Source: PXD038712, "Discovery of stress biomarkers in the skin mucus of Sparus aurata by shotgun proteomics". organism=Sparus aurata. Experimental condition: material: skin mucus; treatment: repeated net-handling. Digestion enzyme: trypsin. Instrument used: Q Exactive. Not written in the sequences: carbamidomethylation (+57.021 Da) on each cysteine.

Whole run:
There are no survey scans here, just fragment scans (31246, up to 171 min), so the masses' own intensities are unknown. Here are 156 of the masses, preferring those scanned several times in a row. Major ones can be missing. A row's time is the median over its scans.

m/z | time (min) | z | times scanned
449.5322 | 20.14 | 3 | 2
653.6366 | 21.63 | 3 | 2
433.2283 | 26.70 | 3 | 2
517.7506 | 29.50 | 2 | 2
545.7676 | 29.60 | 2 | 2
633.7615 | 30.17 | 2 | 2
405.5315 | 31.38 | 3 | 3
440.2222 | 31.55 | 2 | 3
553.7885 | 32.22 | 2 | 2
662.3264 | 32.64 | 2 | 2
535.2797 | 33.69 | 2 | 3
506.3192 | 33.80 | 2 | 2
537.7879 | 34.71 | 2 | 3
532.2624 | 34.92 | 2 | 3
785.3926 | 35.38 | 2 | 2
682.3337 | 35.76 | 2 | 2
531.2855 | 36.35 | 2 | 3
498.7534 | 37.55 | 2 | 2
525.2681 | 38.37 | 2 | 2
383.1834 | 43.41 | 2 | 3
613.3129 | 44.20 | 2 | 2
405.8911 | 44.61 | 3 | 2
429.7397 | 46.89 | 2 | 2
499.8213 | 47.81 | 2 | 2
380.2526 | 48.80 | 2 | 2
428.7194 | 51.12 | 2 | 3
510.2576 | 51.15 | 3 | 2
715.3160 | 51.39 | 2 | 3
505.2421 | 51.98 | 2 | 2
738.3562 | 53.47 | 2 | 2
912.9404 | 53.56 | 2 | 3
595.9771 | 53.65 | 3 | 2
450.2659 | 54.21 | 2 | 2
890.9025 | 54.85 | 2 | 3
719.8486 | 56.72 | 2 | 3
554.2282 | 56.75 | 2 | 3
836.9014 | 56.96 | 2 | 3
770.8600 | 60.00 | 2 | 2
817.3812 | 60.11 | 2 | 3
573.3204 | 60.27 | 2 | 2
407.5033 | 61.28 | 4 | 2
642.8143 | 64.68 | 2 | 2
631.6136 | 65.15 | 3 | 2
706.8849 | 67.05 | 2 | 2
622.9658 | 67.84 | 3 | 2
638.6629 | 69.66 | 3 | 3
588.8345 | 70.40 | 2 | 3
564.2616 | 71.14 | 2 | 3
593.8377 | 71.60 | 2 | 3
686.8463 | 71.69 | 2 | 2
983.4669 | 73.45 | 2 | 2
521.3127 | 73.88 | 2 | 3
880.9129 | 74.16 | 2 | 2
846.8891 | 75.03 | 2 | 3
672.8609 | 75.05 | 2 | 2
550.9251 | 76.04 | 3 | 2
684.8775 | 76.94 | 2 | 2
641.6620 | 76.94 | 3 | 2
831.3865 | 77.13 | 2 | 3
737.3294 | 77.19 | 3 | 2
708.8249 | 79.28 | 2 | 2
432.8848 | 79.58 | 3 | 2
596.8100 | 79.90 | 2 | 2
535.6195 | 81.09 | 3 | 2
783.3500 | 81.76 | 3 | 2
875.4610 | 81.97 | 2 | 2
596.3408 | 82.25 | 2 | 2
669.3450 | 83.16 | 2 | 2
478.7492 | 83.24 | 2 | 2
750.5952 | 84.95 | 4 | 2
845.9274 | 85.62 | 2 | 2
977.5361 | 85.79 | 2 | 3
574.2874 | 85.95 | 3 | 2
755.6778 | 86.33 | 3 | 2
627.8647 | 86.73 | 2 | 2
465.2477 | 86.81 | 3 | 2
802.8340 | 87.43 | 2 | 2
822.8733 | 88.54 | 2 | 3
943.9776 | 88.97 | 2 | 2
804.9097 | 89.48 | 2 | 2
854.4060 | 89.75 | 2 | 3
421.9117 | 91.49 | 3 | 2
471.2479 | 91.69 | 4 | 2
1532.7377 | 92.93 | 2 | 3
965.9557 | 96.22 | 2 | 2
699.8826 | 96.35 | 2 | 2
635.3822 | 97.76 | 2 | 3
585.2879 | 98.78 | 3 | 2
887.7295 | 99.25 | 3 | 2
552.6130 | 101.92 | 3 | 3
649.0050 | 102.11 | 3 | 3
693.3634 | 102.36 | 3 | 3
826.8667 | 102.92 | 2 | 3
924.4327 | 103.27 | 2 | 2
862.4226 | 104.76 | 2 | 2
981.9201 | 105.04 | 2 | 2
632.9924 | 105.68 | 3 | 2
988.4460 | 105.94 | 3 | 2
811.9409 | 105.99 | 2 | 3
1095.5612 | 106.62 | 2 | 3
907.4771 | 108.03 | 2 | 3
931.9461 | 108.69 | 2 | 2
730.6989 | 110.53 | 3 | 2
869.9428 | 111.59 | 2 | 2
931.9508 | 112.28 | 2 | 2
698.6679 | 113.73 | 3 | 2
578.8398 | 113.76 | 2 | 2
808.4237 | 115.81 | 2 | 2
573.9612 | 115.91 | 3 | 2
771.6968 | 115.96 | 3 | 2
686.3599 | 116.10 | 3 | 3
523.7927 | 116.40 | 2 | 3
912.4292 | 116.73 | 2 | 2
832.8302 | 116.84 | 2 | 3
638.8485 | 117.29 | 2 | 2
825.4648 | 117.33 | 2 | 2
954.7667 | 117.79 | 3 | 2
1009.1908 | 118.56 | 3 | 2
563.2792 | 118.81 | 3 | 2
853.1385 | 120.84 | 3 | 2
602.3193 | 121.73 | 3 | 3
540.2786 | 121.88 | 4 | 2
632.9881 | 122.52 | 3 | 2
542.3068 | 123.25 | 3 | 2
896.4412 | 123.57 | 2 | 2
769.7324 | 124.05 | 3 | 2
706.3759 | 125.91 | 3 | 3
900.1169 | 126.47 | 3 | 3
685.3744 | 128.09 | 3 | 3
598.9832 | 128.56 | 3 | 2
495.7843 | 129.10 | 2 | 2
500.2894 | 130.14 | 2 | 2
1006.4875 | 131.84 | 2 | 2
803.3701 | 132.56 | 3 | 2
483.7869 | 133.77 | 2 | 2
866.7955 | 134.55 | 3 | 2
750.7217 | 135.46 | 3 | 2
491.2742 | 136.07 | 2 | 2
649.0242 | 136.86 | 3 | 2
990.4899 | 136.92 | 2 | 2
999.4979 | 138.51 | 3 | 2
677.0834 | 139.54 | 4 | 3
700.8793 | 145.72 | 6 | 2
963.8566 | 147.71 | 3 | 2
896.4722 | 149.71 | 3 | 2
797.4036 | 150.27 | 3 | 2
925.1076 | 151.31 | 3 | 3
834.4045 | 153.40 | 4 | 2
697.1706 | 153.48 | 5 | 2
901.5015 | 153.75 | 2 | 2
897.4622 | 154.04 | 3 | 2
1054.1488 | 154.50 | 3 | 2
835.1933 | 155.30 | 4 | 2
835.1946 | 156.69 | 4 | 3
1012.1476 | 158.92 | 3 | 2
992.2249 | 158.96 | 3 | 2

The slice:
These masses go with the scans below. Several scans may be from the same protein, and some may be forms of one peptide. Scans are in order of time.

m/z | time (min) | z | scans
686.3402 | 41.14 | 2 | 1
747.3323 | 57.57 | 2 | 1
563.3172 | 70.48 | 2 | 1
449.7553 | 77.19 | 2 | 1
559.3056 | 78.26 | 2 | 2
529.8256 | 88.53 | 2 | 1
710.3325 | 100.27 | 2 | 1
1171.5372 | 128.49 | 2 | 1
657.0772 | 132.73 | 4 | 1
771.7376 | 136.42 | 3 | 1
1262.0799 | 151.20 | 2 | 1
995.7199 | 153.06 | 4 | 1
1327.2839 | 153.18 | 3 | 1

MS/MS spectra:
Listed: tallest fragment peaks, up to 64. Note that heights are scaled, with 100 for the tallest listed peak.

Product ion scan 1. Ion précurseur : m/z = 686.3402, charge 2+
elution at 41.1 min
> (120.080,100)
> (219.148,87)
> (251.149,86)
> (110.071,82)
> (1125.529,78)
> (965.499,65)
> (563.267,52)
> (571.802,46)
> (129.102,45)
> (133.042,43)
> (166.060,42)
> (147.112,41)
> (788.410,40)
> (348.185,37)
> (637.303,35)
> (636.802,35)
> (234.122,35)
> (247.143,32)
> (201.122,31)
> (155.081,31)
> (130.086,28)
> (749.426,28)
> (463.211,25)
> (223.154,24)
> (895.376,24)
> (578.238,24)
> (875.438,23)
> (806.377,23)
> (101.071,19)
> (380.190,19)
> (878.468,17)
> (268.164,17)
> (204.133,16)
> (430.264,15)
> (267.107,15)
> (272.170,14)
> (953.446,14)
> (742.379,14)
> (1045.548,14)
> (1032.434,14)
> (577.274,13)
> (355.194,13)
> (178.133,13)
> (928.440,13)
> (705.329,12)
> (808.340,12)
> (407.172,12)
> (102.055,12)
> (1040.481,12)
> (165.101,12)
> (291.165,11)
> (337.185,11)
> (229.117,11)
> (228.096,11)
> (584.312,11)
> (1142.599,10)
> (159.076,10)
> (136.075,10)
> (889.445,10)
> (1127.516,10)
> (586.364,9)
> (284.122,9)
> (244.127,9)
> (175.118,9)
Assignments:
Imm-E 102.055
Imm-F 120.080
y1-H2O 129.102
y1-NH3 130.086
Imm-C(cam) 133.042
Imm-Y 136.075
y1 147.112
a2 219.148
b2 247.143
b3 407.172
y4 430.264
y9 2+ 563.267
y5 586.364
y10 2+ 636.802
y10 2+ M+1 637.303
y6 749.426
y7 878.468
y8 965.499
y9 1125.529
Best hit: VFCSEYRPSVK - 0.99

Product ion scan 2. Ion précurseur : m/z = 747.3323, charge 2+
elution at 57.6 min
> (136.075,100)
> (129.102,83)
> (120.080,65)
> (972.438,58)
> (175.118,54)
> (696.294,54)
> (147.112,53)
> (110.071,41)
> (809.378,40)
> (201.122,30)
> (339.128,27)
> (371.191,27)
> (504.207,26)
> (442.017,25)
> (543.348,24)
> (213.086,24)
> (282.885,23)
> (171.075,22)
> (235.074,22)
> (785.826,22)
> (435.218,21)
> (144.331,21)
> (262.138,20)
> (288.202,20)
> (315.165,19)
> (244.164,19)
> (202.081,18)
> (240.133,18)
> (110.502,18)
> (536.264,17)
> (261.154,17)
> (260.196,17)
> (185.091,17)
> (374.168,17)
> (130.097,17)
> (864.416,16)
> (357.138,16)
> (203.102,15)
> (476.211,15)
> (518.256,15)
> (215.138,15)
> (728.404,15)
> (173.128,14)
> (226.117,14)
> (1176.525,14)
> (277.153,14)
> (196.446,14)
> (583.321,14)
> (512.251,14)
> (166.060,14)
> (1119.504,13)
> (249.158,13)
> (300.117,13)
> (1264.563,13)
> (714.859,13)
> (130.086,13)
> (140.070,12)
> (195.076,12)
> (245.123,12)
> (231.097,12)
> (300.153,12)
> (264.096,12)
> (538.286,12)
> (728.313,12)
Assignments:
Imm-F 120.080
y1-H2O 129.102
y1-NH3 130.086
Imm-Y 136.075
y1 147.112
a2 203.102
b2-H2O 213.086
b2 231.097
y2 261.154
b3-H2O 300.117
b4-H2O 357.138
y4 435.218
b5-H2O 504.207
y5-H2O 518.256
y5 536.264
y6 696.294
y7 809.378
y8 972.438
y9 1119.504
y10 1176.525
Best hit: ETSGFYICTSSNK - 0.99

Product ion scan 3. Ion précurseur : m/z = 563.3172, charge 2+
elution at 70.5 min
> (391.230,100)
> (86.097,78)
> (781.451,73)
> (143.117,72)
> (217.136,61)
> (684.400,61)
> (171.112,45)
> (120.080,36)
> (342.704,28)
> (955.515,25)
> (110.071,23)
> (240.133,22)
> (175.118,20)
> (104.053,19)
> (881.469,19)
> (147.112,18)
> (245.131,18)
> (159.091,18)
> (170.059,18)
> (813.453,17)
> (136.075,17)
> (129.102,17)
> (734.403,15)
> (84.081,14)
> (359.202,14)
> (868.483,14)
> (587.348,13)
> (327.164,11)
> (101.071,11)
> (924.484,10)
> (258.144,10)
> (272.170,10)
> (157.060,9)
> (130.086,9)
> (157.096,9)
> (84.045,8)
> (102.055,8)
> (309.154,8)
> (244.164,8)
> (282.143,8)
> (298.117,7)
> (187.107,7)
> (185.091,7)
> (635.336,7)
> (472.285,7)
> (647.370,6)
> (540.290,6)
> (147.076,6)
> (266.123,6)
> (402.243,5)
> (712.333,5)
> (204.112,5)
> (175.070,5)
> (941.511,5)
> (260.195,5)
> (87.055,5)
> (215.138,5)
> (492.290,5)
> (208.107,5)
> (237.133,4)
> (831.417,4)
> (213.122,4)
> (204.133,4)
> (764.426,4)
Assignments:
Imm-E-H2O 84.045
Imm-L/I 86.097
Imm-E 102.055
a2 143.117
SS-CO internal 147.076
SS-H2O internal 157.060
SP-CO internal 157.096
b2 171.112
SS internal 175.070
y1 175.118
SP internal 185.091
b3-H2O 240.133
b3 258.144
SPP internal 282.143
b4-H2O 327.164
y6 2+ 342.704
y7 2+ 391.230
y5 587.348
y6 684.400
y7-NH3 764.426
y7 781.451
y8 868.483
y9 955.515
Best hit: GLSSPPGLLER - 0.99

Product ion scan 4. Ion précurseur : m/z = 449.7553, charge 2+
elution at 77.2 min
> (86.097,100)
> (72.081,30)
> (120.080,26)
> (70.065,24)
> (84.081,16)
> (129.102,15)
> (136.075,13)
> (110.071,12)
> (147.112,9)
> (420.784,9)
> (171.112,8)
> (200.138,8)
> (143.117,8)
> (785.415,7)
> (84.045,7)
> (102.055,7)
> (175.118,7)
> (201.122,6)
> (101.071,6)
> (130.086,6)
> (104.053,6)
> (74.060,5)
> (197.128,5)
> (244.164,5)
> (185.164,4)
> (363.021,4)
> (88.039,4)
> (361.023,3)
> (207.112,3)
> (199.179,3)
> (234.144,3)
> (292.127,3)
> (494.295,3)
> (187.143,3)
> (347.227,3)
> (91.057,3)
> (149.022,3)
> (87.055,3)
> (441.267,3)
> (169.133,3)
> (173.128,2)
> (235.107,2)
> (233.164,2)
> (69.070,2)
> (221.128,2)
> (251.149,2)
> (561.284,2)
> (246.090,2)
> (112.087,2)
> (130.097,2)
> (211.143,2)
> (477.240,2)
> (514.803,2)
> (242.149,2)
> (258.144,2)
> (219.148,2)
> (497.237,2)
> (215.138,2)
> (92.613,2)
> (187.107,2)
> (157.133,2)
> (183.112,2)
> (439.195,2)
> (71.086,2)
Assignments:
Imm-K-NH3 84.081
Imm-L/I 86.097
Imm-F 120.080
y1-H2O 129.102
y1-NH3 130.086
Imm-Y 136.075
a2 143.117
y1 147.112
b2 171.112
LS-CO internal 173.128
LS-H2O internal 183.112
LS internal 201.122
AY-CO internal 207.112
y2 234.144
AY internal 235.107
b3 242.149
GAY internal 292.127
y3 347.227
GAYF internal 439.195
y4 494.295
y7 785.415
Best hit: LGAYFLSK - 0.99

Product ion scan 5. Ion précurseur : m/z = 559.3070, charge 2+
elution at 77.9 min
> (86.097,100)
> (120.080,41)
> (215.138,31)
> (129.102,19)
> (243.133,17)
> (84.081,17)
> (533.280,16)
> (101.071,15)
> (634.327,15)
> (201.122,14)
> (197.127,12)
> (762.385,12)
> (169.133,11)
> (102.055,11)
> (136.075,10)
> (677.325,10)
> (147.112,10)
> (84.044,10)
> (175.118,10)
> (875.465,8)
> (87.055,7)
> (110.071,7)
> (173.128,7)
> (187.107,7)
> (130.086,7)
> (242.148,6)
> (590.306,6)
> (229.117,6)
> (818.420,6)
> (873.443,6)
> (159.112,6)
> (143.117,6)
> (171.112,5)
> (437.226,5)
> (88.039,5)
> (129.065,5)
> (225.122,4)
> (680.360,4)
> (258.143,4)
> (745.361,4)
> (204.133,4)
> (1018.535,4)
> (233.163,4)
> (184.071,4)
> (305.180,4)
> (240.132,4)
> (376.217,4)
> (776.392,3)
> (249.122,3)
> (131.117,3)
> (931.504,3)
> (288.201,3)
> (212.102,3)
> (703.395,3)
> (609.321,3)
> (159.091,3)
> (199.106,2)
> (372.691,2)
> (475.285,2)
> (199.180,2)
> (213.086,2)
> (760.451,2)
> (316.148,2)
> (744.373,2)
Assignments:
Imm-K-NH3 84.081
Imm-L/I 86.097
Imm-D 88.039
y1-H2O 129.102
y1-NH3 130.086
y1 147.112
a2 159.112
b2 187.107
y2 204.133
y3 305.180
SLD internal 316.148
y4 376.217
y5 475.285
y6 590.306
y7 703.395
y8 818.420
y9 931.504
y10 1018.535
Best hit: VSLDIDVATGK - 0.99

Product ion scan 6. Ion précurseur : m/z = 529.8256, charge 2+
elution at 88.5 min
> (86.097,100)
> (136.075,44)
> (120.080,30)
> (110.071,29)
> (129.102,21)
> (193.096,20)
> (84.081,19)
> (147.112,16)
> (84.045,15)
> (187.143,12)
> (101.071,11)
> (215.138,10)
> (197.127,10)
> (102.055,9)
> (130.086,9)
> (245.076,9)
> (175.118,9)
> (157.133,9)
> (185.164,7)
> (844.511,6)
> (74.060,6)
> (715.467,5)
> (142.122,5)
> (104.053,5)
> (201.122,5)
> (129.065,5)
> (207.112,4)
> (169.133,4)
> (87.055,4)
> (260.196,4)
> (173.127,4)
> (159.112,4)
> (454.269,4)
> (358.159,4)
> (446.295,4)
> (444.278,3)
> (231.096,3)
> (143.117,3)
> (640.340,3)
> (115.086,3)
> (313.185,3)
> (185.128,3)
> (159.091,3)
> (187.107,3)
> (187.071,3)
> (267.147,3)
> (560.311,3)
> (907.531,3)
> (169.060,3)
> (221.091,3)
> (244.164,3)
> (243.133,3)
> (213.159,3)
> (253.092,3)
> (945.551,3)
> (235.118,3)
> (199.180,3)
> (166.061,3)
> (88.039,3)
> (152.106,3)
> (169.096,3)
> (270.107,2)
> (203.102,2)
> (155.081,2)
Assignments:
Imm-T 74.060
Imm-E-H2O 84.045
Imm-K-NH3 84.081
Imm-L/I 86.097
Imm-E 102.055
y1-H2O 129.102
y1-NH3 130.086
y1 147.112
a2 187.143
b2-H2O 197.127
b2 215.138
y2 260.196
y4 446.295
y7 715.467
y8 844.511
y9 945.551
Best hit: LTEGLVSVLK - 0.99

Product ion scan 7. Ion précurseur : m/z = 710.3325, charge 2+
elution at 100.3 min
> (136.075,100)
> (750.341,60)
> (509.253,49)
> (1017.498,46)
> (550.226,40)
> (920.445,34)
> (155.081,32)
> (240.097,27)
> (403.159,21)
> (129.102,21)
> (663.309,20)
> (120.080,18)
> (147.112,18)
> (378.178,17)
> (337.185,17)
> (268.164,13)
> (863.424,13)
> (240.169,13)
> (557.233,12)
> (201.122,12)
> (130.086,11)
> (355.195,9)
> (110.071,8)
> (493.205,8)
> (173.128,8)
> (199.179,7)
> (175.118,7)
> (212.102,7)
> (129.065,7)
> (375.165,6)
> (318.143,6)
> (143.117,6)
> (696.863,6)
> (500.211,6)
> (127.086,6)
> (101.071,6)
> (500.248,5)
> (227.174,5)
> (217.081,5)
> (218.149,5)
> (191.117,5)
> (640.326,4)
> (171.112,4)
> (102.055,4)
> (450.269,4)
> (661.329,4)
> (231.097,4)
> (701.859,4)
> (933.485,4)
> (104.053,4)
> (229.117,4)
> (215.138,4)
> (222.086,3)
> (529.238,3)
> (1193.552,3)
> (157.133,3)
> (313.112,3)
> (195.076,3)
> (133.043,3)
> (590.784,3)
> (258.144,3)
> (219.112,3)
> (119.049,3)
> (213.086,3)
Assignments:
Imm-Q 101.071
PG-CO internal 127.086
y1-H2O 129.102
y1-NH3 130.086
Imm-C(cam) 133.043
Imm-Y 136.075
GL-CO internal 143.117
y1 147.112
PG internal 155.081
GL internal 171.112
y2-NH3 201.122
a2 212.102
y2 218.149
b2-H2O 222.086
b2 240.097
GLS internal 258.144
PGL internal 268.164
YPG internal 318.143
PGLS internal 355.195
a3 375.165
y3 378.178
b3 403.159
y4 493.205
b4 500.211
y10-H2O 2+ 500.248
y10 2+ 509.253
a5 529.238
y5 550.226
b5 557.233
y11 2+ 590.784
y6 663.309
y7 750.341
y8 863.424
y9 920.445
y10 1017.498
Best hit: (-17.03)-QQYPGLSIGDCAK - 0.99

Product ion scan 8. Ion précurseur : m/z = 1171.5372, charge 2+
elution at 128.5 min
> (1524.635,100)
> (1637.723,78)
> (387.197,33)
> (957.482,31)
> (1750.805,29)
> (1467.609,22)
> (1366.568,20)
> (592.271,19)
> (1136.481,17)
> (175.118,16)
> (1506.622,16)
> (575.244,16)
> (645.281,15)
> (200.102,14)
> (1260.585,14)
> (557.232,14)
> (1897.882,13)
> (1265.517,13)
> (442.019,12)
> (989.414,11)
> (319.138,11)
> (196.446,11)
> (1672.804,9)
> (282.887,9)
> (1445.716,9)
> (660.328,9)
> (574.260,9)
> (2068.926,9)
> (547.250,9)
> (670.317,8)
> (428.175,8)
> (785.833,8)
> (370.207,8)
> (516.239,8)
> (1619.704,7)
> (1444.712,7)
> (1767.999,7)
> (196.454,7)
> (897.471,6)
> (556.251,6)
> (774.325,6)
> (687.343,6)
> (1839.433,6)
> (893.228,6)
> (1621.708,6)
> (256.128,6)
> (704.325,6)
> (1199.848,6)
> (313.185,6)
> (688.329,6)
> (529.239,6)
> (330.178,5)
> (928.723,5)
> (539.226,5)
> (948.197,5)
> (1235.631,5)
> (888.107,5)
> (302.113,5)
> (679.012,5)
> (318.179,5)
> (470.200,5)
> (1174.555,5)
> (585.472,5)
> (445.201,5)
Assignments:
y1 175.118
b3-H2O 256.128
GNF internal 319.138
y3 387.197
b5-NH3 428.175
b5 445.201
y4 516.239
b6-H2O 574.260
b6-NH3 575.244
b6 592.271
y5 645.281
b7-H2O 687.343
b7-NH3 688.329
y6 774.325
y8 989.414
y9 1136.481
y10 1265.517
y11 1366.568
y12 1467.609
y13-H2O 1506.622
y13 1524.635
y14-H2O 1619.704
y14 1637.723
y15 1750.805
y16 1897.882
y18 2068.926
Best hit: SSVGNFILGTTEFNTEEEPDR - 0.99
Apparently also in the isolation window: AQLQQVEVALSTDPENEDLLK, charge 2, m/z 1170.60; its peaks: b2 200.102, b3 313.185, y8 957.482, y11 1260.585, y13 1444.712

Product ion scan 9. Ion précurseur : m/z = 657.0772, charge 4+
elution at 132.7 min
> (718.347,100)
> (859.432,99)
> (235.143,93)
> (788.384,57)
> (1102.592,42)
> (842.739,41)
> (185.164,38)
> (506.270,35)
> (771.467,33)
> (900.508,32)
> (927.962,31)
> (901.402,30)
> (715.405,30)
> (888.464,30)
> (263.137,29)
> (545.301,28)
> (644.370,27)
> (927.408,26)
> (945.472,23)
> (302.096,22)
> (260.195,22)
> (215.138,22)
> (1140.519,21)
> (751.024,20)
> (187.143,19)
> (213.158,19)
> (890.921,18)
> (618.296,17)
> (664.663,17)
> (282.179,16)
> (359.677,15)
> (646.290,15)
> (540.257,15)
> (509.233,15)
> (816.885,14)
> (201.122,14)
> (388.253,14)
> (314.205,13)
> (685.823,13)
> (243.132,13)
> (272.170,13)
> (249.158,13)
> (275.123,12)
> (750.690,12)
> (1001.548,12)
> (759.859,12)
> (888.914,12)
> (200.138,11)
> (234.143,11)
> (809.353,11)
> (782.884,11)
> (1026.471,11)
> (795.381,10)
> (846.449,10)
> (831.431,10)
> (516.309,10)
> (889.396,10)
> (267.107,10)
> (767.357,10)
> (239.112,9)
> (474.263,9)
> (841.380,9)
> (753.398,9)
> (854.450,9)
Assignments:
a2 235.143
y2 260.195
b2 263.137
y3-NH3 314.205
y4 388.253
LEEH internal 509.233
y5 516.309
y7 644.370
y18 3+ 664.663
y8 715.405
y20 3+ 750.690
y20 3+ M+1 751.024
y14 2+ 753.398
y21 3+ 788.384
b13 2+ 816.885
y22 3+ 842.739
y9 846.449
y16 2+ 859.432
y17 2+ 927.962
Best hit: VYLEEHHPDRVQEFMAGAQGALK - 0.99

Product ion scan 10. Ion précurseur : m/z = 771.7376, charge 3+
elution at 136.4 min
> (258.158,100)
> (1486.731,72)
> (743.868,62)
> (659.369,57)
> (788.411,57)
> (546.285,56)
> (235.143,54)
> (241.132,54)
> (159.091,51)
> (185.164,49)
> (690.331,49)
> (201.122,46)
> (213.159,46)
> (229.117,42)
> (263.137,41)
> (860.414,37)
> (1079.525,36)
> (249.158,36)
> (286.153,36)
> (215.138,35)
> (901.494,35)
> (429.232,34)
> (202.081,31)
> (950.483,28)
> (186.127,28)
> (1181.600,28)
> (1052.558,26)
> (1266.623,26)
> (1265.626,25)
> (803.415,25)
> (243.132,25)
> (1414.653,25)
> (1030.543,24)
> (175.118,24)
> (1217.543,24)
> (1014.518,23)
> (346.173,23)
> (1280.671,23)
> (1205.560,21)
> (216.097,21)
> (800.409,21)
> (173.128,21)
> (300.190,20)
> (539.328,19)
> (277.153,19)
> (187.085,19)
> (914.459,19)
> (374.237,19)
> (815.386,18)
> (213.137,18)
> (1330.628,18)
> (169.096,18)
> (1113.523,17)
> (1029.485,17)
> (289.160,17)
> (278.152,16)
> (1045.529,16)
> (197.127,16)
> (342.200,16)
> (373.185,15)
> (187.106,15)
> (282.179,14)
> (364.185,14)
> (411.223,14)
Assignments:
Imm-W 159.091
a2 258.158
y2 278.152
LPA internal 282.179
b2 286.153
VSL internal 300.190
LVE internal 342.200
b3 373.185
ELPA internal 411.223
SLVE internal 429.232
y13 2+ 743.868
y14 2+ 800.409
y7 860.414
y16 2+ 914.459
y18 2+ 1014.518
y9 1045.529
y10 1205.560
y13 1486.731
Best hit: WVSLVELPALCGKPQEEVMK - 0.90

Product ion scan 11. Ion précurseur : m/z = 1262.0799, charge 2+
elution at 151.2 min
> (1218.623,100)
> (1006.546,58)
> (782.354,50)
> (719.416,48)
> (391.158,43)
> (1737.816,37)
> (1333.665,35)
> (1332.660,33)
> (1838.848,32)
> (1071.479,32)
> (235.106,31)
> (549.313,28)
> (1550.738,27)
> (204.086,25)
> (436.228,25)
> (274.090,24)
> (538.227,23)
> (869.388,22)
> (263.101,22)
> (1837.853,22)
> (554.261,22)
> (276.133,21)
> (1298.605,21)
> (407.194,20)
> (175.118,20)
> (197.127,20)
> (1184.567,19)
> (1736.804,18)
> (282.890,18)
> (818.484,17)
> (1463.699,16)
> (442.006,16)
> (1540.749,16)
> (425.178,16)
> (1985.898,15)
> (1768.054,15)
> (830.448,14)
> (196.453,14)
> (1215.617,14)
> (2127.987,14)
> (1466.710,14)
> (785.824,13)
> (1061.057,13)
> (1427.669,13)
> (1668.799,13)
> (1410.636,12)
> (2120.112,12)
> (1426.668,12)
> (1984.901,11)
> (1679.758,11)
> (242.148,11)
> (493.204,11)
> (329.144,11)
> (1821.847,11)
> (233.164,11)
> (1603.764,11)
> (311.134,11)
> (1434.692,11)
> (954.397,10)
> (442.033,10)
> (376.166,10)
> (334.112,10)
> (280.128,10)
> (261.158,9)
Assignments:
y1 175.118
a2 235.106
b2 263.101
FQ internal 276.133
b3 391.158
y3 436.228
b4 538.227
y4 549.313
y6 719.416
y7 818.484
b8-H2O 954.397
y9 1006.546
y11 1218.623
y12 1332.660
y12 M+1 1333.665
y13 1463.699
y14 1550.738
y16 1736.804
y16 M+1 1737.816
y17 1837.853
y17 M+1 1838.848
y18 1984.901
y18 M+1 1985.898
Best hit: DFQFFTGESMNPDGMVGLLNFR at M+1 - 0.99

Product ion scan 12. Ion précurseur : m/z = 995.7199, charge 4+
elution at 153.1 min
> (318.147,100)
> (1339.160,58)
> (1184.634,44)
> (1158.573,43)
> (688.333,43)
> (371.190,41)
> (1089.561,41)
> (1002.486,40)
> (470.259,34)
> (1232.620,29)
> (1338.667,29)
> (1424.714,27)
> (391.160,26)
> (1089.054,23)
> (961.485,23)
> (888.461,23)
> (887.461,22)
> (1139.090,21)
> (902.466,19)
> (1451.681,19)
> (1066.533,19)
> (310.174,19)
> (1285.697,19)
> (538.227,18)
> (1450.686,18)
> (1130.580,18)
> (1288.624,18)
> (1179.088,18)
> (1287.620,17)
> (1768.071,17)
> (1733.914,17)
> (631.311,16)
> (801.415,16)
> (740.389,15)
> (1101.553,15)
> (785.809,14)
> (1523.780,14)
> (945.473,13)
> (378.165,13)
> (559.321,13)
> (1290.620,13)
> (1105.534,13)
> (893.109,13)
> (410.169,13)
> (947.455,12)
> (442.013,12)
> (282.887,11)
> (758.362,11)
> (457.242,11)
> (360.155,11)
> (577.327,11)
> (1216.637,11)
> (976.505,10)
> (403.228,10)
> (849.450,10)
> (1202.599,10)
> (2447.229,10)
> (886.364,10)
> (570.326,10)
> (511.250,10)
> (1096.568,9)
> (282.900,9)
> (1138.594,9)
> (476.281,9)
Assignments:
y2 310.174
b3 391.160
y3 457.242
b4 538.227
y4 570.326
y15 2+ 947.455
y7 961.485
y18 2+ 1089.054
y18 2+ M+1 1089.561
y19 2+ 1138.594
y19 2+ M+1 1139.090
y23 2+ 1338.667
y23 2+ M+1 1339.160
Best hit: DFQFFTGESMNPDGMVGLLNFREDGITPYMLFYK - 0.90

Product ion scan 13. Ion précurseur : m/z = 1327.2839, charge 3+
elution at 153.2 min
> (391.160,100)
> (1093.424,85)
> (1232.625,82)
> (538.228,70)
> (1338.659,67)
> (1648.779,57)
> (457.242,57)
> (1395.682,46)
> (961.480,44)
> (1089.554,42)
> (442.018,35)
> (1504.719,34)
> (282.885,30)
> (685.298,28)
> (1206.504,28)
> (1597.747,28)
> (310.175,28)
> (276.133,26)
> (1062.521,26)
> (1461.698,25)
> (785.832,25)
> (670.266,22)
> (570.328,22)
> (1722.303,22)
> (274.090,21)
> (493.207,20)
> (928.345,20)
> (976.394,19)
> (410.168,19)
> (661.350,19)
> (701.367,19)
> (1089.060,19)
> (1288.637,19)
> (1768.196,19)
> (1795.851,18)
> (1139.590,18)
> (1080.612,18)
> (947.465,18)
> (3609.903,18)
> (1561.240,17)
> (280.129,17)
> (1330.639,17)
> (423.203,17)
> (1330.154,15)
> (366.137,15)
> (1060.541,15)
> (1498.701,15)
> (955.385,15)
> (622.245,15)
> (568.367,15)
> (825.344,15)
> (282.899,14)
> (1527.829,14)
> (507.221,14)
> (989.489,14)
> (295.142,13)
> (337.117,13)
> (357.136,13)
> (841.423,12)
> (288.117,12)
The same neutral mass as scan 12, in a different charge state and at about the same time. Shared peaks include scan 12's b4, y2, y3, y4, y7, y15 2+, y18 2+ and y23 2+.
Assignments:
FQ internal 276.133
TGE internal 288.117
FF internal 295.142
y2 310.175
b3 391.160
FQF internal 423.203
y3 457.242
TPYM internal 493.207
b4 538.228
y4 570.328
b5 685.298
y5 701.367
b7-H2O 825.344
y15 2+ 947.465
b8-NH3 955.385
y7 961.480
y17 2+ 1060.541
y8 1062.521
y18 2+ 1089.060
y18 2+ M+1 1089.554
y10 1232.625
y23-NH3 2+ 1330.154
y11-NH3 1330.639
y23 2+ 1338.659
y24 2+ 1395.682
y26 2+ 1504.719
y28 2+ 1597.747
Best hit: DFQFFTGESMNPDGMVGLLNFREDGITPYMLFYK - 0.99

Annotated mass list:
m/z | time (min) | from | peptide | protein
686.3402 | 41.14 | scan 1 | VFCSEYRPSVK | hmgb2b
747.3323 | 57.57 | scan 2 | ETSGFYICTSSNK | Ig-like domain-containing protein (A0A671WZ22)
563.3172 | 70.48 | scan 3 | GLSSPPGLLER | FNTA
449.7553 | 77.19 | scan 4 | LGAYFLSK | pelp1
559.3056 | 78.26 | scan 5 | VSLDIDVATGK | Ig-like domain-containing protein (A0A671WZ22)
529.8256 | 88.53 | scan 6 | LTEGLVSVLK | pelp1
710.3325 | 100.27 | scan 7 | (-17.03)-QQYPGLSIGDCAK | hmgb2b
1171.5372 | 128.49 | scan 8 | SSVGNFILGTTEFNTEEEPDR | AIG1-type G domain-containing protein (A0A671UDH9)
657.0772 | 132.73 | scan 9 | VYLEEHHPDRVQEFMAGAQGALK | TPT1
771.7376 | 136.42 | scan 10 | WVSLVELPALCGKPQEEVMK | AIG1-type G domain-containing protein (A0A671UDH9)
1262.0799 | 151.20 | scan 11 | DFQFFTGESMNPDGMVGLLNFR at M+1 | TPT1
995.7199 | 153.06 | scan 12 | DFQFFTGESMNPDGMVGLLNFREDGITPYMLFYK | TPT1
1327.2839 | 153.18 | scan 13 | DFQFFTGESMNPDGMVGLLNFREDGITPYMLFYK | TPT1

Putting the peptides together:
- Scans 1 and 7: 2 peptides of High mobility group protein B2 (hmgb2b, A0A671UKL0). These scans cover residues 106-129 of its 201 residues.
- Scans 2 and 5: 2 peptides of Ig-like domain-containing protein (LOC115579705, A0A671WZ22). These scans cover residues 100-110 and 217-229 of its 425 residues.
- Scans 4 and 6: 2 peptides of Proline, glutamate and leucine rich protein 1 (pelp1, A0A671XEJ1). These scans cover residues 15-24 and 181-188 of its 1273 residues.
- Scans 8 and 10: 2 peptides of AIG1-type G domain-containing protein (LOC115581333, A0A671UDH9). These scans cover residues 17-37 and 451-470 of its 1178 residues.
- Scans 9, 11, 12 and 13: 3 peptides of Translationally-controlled tumor protein homolog (TPT1, A0A671WRH3). These scans cover residues 99-121 and 129-162 of its 170 residues.